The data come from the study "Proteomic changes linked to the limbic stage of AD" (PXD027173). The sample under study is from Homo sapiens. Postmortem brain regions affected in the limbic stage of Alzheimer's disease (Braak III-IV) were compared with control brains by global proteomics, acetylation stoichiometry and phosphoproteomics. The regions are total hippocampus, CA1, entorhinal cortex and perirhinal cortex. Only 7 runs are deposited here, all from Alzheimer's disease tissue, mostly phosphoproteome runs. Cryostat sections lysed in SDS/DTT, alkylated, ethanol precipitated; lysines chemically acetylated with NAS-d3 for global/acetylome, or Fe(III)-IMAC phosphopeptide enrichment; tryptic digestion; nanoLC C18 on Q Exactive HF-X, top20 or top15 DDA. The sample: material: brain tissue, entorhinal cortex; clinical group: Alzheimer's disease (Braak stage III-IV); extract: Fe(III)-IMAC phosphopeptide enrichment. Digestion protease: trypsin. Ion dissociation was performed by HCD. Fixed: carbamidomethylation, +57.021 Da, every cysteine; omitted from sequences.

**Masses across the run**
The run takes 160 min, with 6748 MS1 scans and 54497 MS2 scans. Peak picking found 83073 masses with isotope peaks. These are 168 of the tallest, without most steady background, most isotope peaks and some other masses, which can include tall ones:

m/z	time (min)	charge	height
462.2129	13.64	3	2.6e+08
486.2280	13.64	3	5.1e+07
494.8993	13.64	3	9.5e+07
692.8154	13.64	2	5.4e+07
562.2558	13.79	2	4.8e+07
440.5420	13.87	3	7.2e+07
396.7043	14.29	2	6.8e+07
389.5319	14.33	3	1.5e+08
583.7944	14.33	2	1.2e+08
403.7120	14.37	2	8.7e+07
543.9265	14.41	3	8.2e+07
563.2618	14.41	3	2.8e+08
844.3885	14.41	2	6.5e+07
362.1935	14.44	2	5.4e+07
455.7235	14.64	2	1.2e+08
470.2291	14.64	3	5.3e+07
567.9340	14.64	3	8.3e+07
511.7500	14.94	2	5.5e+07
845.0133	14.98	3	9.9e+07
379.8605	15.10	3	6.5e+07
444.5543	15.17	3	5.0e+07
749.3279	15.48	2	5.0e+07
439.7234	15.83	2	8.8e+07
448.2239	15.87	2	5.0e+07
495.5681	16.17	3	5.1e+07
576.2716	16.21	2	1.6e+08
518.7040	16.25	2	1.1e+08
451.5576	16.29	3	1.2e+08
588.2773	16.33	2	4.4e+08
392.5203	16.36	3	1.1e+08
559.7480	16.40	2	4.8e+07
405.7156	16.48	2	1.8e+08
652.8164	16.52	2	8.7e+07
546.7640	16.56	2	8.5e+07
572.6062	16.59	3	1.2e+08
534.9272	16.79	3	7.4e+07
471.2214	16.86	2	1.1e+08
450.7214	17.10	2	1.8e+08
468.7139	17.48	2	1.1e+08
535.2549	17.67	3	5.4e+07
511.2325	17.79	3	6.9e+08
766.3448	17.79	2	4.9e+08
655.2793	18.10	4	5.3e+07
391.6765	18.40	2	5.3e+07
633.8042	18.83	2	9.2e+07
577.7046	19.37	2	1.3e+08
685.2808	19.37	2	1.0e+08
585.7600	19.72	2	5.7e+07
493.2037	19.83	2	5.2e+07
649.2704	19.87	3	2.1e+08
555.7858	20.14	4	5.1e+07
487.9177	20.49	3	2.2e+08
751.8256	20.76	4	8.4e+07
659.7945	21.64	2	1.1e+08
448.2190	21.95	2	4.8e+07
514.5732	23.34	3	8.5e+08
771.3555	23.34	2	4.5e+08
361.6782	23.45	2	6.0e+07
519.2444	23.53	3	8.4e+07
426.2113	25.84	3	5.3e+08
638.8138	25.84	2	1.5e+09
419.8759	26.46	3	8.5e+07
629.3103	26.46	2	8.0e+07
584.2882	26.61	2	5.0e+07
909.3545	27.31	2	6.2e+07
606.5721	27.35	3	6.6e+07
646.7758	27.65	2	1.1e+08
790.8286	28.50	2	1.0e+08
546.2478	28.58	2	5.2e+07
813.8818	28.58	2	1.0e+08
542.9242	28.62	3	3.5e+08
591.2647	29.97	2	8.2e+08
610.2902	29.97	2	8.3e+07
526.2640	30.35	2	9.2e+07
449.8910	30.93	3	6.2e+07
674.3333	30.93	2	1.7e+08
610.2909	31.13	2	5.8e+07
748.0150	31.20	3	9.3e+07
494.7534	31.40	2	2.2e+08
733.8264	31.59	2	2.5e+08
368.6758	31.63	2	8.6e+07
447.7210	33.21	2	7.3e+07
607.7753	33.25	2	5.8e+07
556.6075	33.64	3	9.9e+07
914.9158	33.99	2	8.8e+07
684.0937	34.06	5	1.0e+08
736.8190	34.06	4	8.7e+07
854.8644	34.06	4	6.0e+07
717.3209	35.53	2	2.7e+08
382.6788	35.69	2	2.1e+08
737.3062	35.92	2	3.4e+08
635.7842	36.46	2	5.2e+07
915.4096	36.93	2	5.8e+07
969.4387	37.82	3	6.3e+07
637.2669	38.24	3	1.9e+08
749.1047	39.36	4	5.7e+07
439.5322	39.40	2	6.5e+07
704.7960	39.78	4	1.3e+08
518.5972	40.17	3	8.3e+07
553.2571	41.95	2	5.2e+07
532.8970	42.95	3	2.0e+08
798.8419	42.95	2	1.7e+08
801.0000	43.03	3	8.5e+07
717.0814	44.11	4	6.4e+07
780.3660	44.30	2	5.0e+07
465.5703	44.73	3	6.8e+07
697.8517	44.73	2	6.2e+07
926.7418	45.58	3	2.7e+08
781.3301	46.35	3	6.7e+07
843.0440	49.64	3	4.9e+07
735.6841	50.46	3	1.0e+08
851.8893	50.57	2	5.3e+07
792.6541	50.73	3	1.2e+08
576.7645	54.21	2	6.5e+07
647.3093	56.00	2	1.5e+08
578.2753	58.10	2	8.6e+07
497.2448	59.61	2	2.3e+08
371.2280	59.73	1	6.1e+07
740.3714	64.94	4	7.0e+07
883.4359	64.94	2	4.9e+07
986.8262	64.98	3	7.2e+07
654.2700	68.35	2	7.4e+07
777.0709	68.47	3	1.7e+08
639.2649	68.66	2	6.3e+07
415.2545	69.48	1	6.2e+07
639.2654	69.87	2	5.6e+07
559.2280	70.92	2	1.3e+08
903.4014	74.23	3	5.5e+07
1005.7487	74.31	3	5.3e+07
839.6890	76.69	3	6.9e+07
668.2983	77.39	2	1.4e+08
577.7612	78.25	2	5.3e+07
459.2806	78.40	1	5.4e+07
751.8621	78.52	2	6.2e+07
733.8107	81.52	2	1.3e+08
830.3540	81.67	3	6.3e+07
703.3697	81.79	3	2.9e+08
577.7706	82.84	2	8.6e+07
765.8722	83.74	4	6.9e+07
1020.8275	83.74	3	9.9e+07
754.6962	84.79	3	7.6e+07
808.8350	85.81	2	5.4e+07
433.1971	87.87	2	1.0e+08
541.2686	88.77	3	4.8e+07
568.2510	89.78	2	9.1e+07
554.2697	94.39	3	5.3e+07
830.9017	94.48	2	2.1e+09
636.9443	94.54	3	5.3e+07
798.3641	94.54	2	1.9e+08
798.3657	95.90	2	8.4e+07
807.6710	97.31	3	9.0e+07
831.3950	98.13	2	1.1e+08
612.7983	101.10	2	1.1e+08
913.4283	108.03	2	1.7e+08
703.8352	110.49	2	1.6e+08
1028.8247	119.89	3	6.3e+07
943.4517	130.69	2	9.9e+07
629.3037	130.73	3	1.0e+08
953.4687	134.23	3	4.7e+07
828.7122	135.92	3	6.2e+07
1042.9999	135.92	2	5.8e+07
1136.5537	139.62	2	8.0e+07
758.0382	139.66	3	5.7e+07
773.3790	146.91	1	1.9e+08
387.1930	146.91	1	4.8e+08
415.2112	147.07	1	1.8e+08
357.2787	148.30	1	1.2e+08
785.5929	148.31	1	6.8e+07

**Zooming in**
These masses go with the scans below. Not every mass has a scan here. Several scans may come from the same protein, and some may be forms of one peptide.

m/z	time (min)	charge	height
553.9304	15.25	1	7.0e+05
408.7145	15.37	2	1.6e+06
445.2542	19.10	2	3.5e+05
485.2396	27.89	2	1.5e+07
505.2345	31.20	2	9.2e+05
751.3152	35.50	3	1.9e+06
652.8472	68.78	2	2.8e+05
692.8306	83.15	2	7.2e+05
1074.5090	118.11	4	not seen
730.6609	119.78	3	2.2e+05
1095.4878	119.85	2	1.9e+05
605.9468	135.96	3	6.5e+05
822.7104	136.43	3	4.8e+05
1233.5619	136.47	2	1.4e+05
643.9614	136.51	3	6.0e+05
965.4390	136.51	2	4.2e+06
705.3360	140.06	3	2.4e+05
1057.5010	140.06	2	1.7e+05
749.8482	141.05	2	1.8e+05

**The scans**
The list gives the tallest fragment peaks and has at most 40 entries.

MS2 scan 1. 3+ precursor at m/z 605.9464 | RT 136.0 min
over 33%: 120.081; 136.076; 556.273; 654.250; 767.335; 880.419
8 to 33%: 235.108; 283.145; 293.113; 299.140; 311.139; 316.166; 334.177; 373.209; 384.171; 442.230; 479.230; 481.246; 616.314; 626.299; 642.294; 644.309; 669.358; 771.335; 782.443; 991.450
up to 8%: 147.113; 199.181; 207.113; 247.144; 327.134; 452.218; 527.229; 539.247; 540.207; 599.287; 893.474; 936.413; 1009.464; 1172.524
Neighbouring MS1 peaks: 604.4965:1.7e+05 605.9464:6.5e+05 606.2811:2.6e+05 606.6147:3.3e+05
Proposed sequence: FSVFYYEILNS(+79.97)PEK
Confidence: 99%
From: 14-3-3 protein zeta/delta (YWHAZ, P63104) (or a close relative)
Annotation:
| m/z | ion |
|---|---|
| 147.113 | y1 +K |
| 373.209 | y3 +PE |
| 540.207 | y4 +S(+79.97) |
| 654.250 | y5 +N |
| 767.335 | y6 +L |
| 384.171 | y6^2 |
| 880.419 | y7 +I |
| 1009.464 | y8 +E |
| 1172.524 | y9 +Y |
| 235.108 | b2 +FS |
| 334.177 | b3 +V |
| 481.246 | b4 +F |
| 644.309 | b5 +Y |
| 936.413 | b7 +YE |
| 442.230 | y4-H3PO4 |
| 556.273 | y5-H3PO4 |
| 669.358 | y6-H3PO4 |
| 782.443 | y7-H3PO4 |
| 991.450 | y8-H2O |
| 316.166 | b3-H2O |
| 626.299 | b5-H2O |
| 207.113 | a2 |
| 616.314 | a5 |
| 247.144 | int VF |
| 283.145 | int FY-CO |
| 293.113 | int YE |
| 299.140 | int YY-CO |
| 311.139 | int FY |
| 327.134 | int YY |
| 120.081 | imm. F |
| 136.076 | imm. Y |

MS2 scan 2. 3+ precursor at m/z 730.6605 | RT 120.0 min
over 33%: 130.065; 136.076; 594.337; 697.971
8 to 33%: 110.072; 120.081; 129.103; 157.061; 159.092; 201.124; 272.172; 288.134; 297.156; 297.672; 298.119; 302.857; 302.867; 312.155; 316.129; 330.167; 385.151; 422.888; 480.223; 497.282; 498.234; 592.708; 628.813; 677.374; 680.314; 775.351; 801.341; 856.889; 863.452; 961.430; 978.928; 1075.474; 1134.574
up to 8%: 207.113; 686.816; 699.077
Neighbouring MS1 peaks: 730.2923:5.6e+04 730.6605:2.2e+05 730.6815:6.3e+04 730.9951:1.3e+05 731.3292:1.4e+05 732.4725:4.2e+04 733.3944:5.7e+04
Proposed sequence: EWSLESSPAQNWT(+79.97)PPQPR
Confidence: 90%
From: ADP-ribosylation factor GTPase-activating protein 1 (ARFGAP1, Q8N6T3)
Annotation:
| m/z | ion |
|---|---|
| 272.172 | y2 +PR |
| 497.282 | y4 +PQ |
| 594.337 | y5 +P |
| 297.672 | y5^2 |
| 775.351 | y6 +T(+79.97) |
| 961.430 | y7 +W |
| 1075.474 | y8 +N |
| 316.129 | b2 +EW |
| 677.374 | y6-H3PO4 |
| 863.452 | y7-H3PO4 |
| 298.119 | b2-H2O |
| 385.151 | b3-H2O |
| 498.234 | b4-H2O |
| 801.341 | b7-H2O |
| 288.134 | a2 |
| 201.124 | int SL |
| 297.156 | int PAQ |
| 312.155 | int SLE-H2O |
| 330.167 | int SLE |
| 159.092 | imm. W |

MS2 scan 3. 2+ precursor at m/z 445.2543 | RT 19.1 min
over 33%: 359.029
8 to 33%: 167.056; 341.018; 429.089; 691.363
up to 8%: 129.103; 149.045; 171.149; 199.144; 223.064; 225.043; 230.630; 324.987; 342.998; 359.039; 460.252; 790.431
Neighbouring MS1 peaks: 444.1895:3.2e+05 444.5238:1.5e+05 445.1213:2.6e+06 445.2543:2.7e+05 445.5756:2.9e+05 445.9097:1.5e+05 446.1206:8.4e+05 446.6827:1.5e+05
Proposed sequence: VVSSIEQK
Confidence: 90%
From: 14-3-3 protein zeta/delta (YWHAZ, P63104)
Annotation:
| m/z | ion |
|---|---|
| 691.363 | y6 |
| 790.431 | y7 +V |
| 199.144 | b2 +VV |
| 129.103 | y1-H2O |
| 171.149 | a2 |

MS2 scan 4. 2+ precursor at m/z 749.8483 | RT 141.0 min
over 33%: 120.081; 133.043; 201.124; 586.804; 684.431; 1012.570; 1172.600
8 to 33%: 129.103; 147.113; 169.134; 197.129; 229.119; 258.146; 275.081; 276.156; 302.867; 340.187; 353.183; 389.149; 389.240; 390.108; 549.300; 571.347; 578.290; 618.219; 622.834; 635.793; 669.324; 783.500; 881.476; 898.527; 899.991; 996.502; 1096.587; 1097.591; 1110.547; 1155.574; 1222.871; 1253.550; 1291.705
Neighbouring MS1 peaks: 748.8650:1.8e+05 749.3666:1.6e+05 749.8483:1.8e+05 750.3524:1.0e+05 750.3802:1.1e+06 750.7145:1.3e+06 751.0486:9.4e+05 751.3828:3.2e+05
Proposed sequence: DICNDVLS(+79.97)LLEK
Confidence: 99%
From: 14-3-3 protein zeta/delta (YWHAZ, P63104)
Annotation:
| m/z | ion |
|---|---|
| 147.113 | y1 +K |
| 276.156 | y2 +E |
| 389.240 | y3 +L |
| 669.324 | y5 +S(+79.97)L |
| 881.476 | y7 +VL |
| 996.502 | y8 +D |
| 1110.547 | y9 +N |
| 635.793 | y10^2 +C |
| 229.119 | b2 +DI |
| 389.149 | b3 +C |
| 618.219 | b5 +ND |
| 129.103 | y1-H2O |
| 258.146 | y2-H2O |
| 571.347 | y5-H3PO4 |
| 684.431 | y6-H3PO4 |
| 783.500 | y7-H3PO4 |
| 898.527 | y8-H3PO4 |
| 1012.570 | y9-H3PO4 |
| 1172.600 | y10-H3PO4 |
| 1253.550 | y10-NH3 |
| 586.804 | y10-H3PO4^2 |
| 201.124 | a2 |
| 275.081 | int CN |
| 390.108 | int CND |
| 133.043 | imm. C(cam) |

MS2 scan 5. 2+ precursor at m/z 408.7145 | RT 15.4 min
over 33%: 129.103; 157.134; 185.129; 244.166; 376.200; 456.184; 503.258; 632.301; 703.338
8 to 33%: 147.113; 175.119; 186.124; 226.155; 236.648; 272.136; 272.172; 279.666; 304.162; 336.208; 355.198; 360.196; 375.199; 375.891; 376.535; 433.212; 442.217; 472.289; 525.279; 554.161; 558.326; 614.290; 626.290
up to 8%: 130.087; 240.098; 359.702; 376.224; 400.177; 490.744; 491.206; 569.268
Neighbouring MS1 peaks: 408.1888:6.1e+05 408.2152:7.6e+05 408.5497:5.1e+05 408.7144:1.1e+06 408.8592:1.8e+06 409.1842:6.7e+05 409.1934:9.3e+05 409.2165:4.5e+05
Proposed sequence: LAEQAER
Confidence: 98%
From: 14-3-3 protein zeta/delta (YWHAZ, P63104) (or a close relative)
Annotation:
| m/z | ion |
|---|---|
| 175.119 | y1 +R |
| 304.162 | y2 +E |
| 375.199 | y3 +A |
| 503.258 | y4 +Q |
| 632.301 | y5 +E |
| 703.338 | y6 +A |
| 185.129 | b2 +LA |
| 614.290 | y5-H2O |
| 157.134 | a2 |

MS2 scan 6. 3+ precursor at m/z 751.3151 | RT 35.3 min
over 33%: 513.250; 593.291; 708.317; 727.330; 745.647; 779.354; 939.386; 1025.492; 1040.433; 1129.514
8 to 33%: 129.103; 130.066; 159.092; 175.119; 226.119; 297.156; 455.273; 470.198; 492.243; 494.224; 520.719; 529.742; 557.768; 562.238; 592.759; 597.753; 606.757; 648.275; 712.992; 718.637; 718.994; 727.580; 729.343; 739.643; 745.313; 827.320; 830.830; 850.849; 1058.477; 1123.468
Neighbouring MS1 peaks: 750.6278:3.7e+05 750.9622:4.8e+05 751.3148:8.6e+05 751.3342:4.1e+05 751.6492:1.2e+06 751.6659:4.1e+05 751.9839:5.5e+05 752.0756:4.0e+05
Proposed sequence: TRKS(+79.97)PSSDSWTCADTSTER
Confidence: 65%
Other contenders: TRKSPSS(+79.97)DSWTCADTSTER (5%); T(+79.97)RKSPSSDSWTCADTSTER (5%); TRKSPS(+79.97)SDSWTCADTSTER (5%)
Same sequence; the site is what is uncertain.
From: ADP-ribosylation factor GTPase-activating protein 1 (ARFGAP1, Q8N6T3)
Annotation (top candidate):
| m/z | ion |
|---|---|
| 175.119 | y1 +R |
| 492.243 | y4 +STE |
| 593.291 | y5 +T |
| 708.317 | y6 +D |
| 779.354 | y7 +A |
| 1040.433 | y9 +TC |
| 520.719 | y9^2 |
| 939.386 | b8 |
| 470.198 | b8^2 |
| 606.757 | b10^2 +SW |
| 455.273 | b4-H3PO4 |
| 557.768 | b10-H3PO4^2 |
| 597.753 | b10-H2O^2 |
| 648.275 | b11-H2O^2 |
| 745.313 | precursor-H2O^3 |
| 745.647 | precursor-NH3^3 |
| 159.092 | imm. W |

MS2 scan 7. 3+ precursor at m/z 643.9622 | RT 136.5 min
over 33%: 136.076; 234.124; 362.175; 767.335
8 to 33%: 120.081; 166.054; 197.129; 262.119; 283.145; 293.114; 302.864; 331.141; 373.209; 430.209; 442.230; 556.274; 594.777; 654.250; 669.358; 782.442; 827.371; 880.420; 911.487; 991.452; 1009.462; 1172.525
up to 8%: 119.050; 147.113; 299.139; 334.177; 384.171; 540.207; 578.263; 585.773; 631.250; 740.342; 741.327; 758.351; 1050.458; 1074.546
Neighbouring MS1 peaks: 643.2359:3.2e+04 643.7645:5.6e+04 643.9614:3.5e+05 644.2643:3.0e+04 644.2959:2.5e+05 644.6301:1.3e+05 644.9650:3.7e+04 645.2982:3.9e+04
Against scan 1, this peptide measures about 114.05 Da heavier. The peaks in common include that scan's y3, y4, y5, y6, y6^2, y7, y8 and y9. Moved by the same mass: that scan's b5 to 758.351 (b6 here), b7 to 1050.458 (b8 here).
Proposed sequence: NFSVFYYEILNS(+79.97)PEK
Confidence: 99%
From: 14-3-3 protein zeta/delta (YWHAZ, P63104) (or a close relative)
Annotation:
| m/z | ion |
|---|---|
| 147.113 | y1 +K |
| 373.209 | y3 +PE |
| 540.207 | y4 +S(+79.97) |
| 654.250 | y5 +N |
| 767.335 | y6 +L |
| 384.171 | y6^2 |
| 880.420 | y7 +I |
| 1009.462 | y8 +E |
| 1172.525 | y9 +Y |
| 262.119 | b2 +NF |
| 758.351 | b6 |
| 1050.458 | b8 +YE |
| 442.230 | y4-H3PO4 |
| 556.274 | y5-H3PO4 |
| 669.358 | y6-H3PO4 |
| 782.442 | y7-H3PO4 |
| 911.487 | y8-H3PO4 |
| 991.452 | y8-H2O |
| 1074.546 | y9-H3PO4 |
| 331.141 | b3-H2O |
| 430.209 | b4-H2O |
| 578.263 | b5-NH3 |
| 740.342 | b6-H2O |
| 741.327 | b6-NH3 |
| 234.124 | a2 |
| 293.114 | int YE |
| 334.177 | int FSV |
| 120.081 | imm. F |
| 136.076 | imm. Y |

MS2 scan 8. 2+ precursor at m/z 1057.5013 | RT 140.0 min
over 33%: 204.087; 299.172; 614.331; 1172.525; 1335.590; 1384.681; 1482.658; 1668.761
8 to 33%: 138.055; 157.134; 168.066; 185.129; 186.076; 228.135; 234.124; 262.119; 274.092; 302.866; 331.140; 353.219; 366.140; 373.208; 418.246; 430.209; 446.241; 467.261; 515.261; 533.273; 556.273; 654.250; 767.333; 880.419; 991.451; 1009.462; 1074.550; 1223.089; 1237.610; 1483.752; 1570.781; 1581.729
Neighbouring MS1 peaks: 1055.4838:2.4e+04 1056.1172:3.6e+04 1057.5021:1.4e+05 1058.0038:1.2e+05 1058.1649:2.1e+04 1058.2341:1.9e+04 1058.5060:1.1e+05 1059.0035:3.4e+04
Against scan 7, the neutral mass is about 184.12 Da heavier. Recurring here: scan 7's y3, y5, y6, y7, y8 and y9. Shifted by that mass: that scan's b2 to 446.241 (b4 here).
Proposed sequence: ALNFSVFYYEILNS(+79.97)PEK
Confidence: 99%
From: 14-3-3 protein zeta/delta (YWHAZ, P63104) (or a close relative)
Annotation:
| m/z | ion |
|---|---|
| 373.208 | y3 +PEK |
| 654.250 | y5 +NS(+79.97) |
| 767.333 | y6 +L |
| 880.419 | y7 +I |
| 1009.462 | y8 +E |
| 1172.525 | y9 +Y |
| 1335.590 | y10 +Y |
| 1482.658 | y11 +F |
| 1581.729 | y12 +V |
| 1668.761 | y13 +S |
| 185.129 | b2 +AL |
| 299.172 | b3 +N |
| 446.241 | b4 +F |
| 533.273 | b5 +S |
| 556.273 | y5-H3PO4 |
| 991.451 | y8-H2O |
| 1074.550 | y9-H3PO4 |
| 1237.610 | y10-H3PO4 |
| 1384.681 | y11-H3PO4 |
| 1483.752 | y12-H3PO4 |
| 1570.781 | y13-H3PO4 |
| 515.261 | b5-H2O |
| 614.331 | b6-H2O |
| 157.134 | a2 |
| 418.246 | a4 |
| 228.135 | int LN |
| 234.124 | int NF-CO |
| 262.119 | int NF |

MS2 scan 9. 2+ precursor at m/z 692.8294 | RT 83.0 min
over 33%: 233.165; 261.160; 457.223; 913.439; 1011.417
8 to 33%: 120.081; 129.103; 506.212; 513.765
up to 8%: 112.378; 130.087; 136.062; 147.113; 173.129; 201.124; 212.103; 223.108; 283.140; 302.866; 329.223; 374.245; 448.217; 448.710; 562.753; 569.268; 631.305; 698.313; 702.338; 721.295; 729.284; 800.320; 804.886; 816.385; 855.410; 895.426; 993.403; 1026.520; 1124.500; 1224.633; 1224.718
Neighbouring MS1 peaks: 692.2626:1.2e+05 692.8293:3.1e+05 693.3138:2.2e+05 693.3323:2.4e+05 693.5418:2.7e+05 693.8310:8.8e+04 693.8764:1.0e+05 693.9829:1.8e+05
Proposed sequence: FLIPNASQAES(+79.97)K
Confidence: 70%
Other contenders: FLIPNAS(+79.97)QAESK (30%)
Same sequence; the site is what is uncertain.
From: 14-3-3 protein zeta/delta (YWHAZ, P63104)
Annotation (top candidate):
| m/z | ion |
|---|---|
| 147.113 | y1 +K |
| 729.284 | y6 |
| 800.320 | y7 +A |
| 1011.417 | y9 +PN |
| 506.212 | y9^2 |
| 1124.500 | y10 +I |
| 562.753 | y10^2 |
| 261.160 | b2 +FL |
| 374.245 | b3 +I |
| 129.103 | y1-H2O |
| 130.087 | y1-NH3 |
| 631.305 | y6-H3PO4 |
| 702.338 | y7-H3PO4 |
| 816.385 | y8-H3PO4 |
| 913.439 | y9-H3PO4 |
| 993.403 | y9-H2O |
| 457.223 | y9-H3PO4^2 |
| 1026.520 | y10-H3PO4 |
| 513.765 | y10-H3PO4^2 |
| 233.165 | a2 |
| 212.103 | int PN |
| 283.140 | int PNA |
| 569.268 | int PNASQA |
| 120.081 | imm. F |

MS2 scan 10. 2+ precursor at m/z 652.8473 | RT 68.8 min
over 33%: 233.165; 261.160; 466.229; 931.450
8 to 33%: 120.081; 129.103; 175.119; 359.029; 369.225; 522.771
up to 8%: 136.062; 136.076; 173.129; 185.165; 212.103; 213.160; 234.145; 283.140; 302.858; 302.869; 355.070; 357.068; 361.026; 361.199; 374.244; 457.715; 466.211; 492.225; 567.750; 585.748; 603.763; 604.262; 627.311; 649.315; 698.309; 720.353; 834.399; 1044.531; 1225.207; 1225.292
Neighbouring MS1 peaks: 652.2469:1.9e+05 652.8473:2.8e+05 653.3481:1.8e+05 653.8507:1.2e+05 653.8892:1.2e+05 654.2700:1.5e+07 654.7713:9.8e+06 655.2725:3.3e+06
Proposed sequence: FLIPNASQAESK
Confidence: 99%
From: 14-3-3 protein zeta/delta (YWHAZ, P63104)
Annotation:
| m/z | ion |
|---|---|
| 234.145 | y2 +SK |
| 649.315 | y6 |
| 720.353 | y7 +A |
| 834.399 | y8 +N |
| 931.450 | y9 +P |
| 466.229 | y9^2 |
| 1044.531 | y10 +I |
| 522.771 | y10^2 |
| 261.160 | b2 +FL |
| 374.244 | b3 +I |
| 129.103 | y1-H2O |
| 457.715 | y9-NH3^2 |
| 233.165 | a2 |
| 212.103 | int PN |
| 283.140 | int PNA |
| 120.081 | imm. F |

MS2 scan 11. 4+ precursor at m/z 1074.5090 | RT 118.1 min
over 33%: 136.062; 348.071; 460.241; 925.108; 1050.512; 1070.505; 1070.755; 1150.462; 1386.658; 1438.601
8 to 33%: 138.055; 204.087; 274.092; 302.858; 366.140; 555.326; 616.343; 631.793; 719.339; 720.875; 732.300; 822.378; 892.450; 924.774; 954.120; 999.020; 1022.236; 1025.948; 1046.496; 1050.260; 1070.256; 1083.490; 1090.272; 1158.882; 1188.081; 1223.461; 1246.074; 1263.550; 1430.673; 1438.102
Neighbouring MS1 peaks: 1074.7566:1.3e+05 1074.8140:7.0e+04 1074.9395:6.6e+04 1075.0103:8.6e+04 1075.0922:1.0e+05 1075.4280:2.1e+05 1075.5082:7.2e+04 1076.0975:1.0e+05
Proposed sequence: NPGSTNHIPFLEESPCGSQISSEHSVIKPPLGDS(+79.97)PGSLSR
Confidence: 60%
From: WD repeat-containing protein 47 (WDR47, O94967), if the peptide is right
Annotation:
| m/z | ion |
|---|---|
| 616.343 | y6 |
| 631.793 | y12^2 |
| 1386.658 | y26^2 |
| 924.774 | y26^3 |
| 1158.882 | y32^3 |
| 1070.256 | precursor-NH3^4 |
| 925.108 | y26^3 iso1 |
| 1070.505 | precursor-NH3^4 iso1 |
| 1070.755 | precursor-NH3^4 iso2 |

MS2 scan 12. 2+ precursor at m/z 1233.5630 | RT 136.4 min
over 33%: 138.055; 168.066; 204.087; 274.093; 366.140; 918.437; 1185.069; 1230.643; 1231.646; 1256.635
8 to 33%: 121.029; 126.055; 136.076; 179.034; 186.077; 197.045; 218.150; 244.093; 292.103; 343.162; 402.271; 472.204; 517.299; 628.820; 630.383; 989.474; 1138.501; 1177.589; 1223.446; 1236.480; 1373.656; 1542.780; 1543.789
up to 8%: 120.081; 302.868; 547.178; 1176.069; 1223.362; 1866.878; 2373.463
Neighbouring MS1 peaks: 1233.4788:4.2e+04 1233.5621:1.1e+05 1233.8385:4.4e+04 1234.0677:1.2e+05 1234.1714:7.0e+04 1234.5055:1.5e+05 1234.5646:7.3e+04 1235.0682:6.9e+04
Proposed sequence: NEVEEGVS(+79.97)PSQPSMDGILDAIAK
Confidence: 90%
From: Exocyst complex component 3 (EXOC3, O60645)
Annotation:
| m/z | ion |
|---|---|
| 218.150 | y2 +AK |
| 402.271 | y4 +AI |
| 517.299 | y5 +D |
| 630.383 | y6 +L |
| 1230.643 | y12 |
| 1542.780 | y15 +PSQ |
| 244.093 | b2 +NE |
| 343.162 | b3 +V |
| 472.204 | b4 +E |
| 1236.480 | b11 |
| 1138.501 | b11-H3PO4 |
| 1231.646 | y12 iso1 |
| 1543.789 | y15 iso1 |

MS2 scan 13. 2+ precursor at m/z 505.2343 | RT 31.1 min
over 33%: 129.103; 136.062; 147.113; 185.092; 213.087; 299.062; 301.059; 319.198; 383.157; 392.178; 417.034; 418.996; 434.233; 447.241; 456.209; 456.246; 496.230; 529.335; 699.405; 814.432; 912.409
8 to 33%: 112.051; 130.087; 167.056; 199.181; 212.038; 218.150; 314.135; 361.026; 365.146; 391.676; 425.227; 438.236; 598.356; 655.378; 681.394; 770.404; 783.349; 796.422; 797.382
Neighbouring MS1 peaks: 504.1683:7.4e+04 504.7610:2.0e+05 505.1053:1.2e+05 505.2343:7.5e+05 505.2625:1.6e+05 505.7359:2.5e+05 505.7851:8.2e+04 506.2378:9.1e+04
Proposed sequence: PDTS(+79.97)PITAK
Confidence: 99%
From: PH and SEC7 domain-containing protein 3 (PSD3, Q9NYI0)
Annotation:
| m/z | ion |
|---|---|
| 147.113 | y1 +K |
| 218.150 | y2 +A |
| 319.198 | y3 +T |
| 529.335 | y5 +PI |
| 797.382 | y7 +TS(+79.97) |
| 912.409 | y8 +D |
| 213.087 | b2 +PD |
| 314.135 | b3 +T |
| 129.103 | y1-H2O |
| 130.087 | y1-NH3 |
| 598.356 | y6-H3PO4 |
| 699.405 | y7-H3PO4 |
| 814.432 | y8-H3PO4 |
| 383.157 | b4-H3PO4 |
| 185.092 | a2 |
| 456.246 | precursor-H3PO4^2 |
| 496.230 | precursor-H2O^2 |

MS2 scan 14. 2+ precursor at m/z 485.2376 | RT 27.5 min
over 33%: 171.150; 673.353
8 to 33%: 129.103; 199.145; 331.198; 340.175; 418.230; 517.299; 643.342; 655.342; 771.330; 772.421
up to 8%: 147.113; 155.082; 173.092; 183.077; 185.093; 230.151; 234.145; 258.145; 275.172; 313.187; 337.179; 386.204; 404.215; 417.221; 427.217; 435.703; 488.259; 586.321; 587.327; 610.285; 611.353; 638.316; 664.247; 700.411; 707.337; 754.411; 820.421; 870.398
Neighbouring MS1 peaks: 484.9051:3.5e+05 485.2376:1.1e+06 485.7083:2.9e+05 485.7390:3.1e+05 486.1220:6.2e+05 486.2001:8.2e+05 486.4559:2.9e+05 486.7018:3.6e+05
Compared with scan 3, this peptide measures about 79.97 Da heavier. The peaks in common include scan 3's b2. Shifted by that mass: that scan's y6 to 771.330, y7 to 870.398.
Proposed sequence: VVSS(+79.97)IEQK
Confidence: 90%
Other contenders: VVS(+79.97)SIEQK (10%)
Same sequence; the site is what is uncertain.
From: 14-3-3 protein zeta/delta (YWHAZ, P63104)
Annotation (top candidate):
| m/z | ion |
|---|---|
| 147.113 | y1 +K |
| 275.172 | y2 +Q |
| 404.215 | y3 +E |
| 517.299 | y4 +I |
| 771.330 | y6 +SS(+79.97) |
| 870.398 | y7 +V |
| 435.703 | y7^2 |
| 199.145 | b2 +VV |
| 129.103 | y1-H2O |
| 258.145 | y2-NH3 |
| 386.204 | y3-H2O |
| 586.321 | y5-H3PO4 |
| 673.353 | y6-H3PO4 |
| 337.179 | y6-H3PO4^2 |
| 772.421 | y7-H3PO4 |
| 171.150 | a2 |

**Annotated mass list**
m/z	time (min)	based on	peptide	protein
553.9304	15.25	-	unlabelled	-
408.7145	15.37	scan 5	LAEQAER	YWHAZ (or a close relative)
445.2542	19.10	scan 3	VVSSIEQK	YWHAZ
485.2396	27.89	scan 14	VVSS(+79.97)IEQK (site uncertain)	YWHAZ
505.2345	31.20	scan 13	PDTS(+79.97)PITAK	PSD3
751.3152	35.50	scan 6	TRKS(+79.97)PSSDSWTCADTSTER (site uncertain)	ARFGAP1
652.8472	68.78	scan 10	FLIPNASQAESK	YWHAZ
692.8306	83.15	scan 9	FLIPNASQAES(+79.97)K (site uncertain)	YWHAZ
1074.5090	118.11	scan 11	NPGSTNHIPFLEESPCGSQISSEHSVIKPPLGDS(+79.97)PGSLSR (uncertain)	WDR47, if the peptide is right
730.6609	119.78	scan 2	EWSLESSPAQNWT(+79.97)PPQPR	ARFGAP1
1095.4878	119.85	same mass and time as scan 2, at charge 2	EWSLESSPAQNWT(+79.97)PPQPR	ARFGAP1
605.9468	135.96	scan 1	FSVFYYEILNS(+79.97)PEK	YWHAZ (or a close relative)
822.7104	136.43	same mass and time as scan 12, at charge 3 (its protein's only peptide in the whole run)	NEVEEGVS(+79.97)PSQPSMDGILDAIAK	EXOC3 (rests on one peptide)
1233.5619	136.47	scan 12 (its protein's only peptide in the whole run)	NEVEEGVS(+79.97)PSQPSMDGILDAIAK	EXOC3 (rests on one peptide)
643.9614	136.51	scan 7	NFSVFYYEILNS(+79.97)PEK	YWHAZ (or a close relative)
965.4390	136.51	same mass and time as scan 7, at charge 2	NFSVFYYEILNS(+79.97)PEK	YWHAZ (or a close relative)
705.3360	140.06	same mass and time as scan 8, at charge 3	ALNFSVFYYEILNS(+79.97)PEK	YWHAZ (or a close relative)
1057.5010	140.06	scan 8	ALNFSVFYYEILNS(+79.97)PEK	YWHAZ (or a close relative)
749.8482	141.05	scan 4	DICNDVLS(+79.97)LLEK	YWHAZ

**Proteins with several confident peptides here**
- Scans 1, 3, 4, 5, 7, 8, 9, 10 and 14: 7 peptides of 14-3-3 protein zeta/delta (YWHAZ, P63104). These scans cover residues 12-18, 61-68, 92-115 and 171-187 of its 245 residues. 4 of the peptides could also come from a close relative.
- Scans 2 and 6: 2 peptides of ADP-ribosylation factor GTPase-activating protein 1 (ARFGAP1, Q8N6T3). These scans cover residues 123-140 and 340-358 of its 406 residues.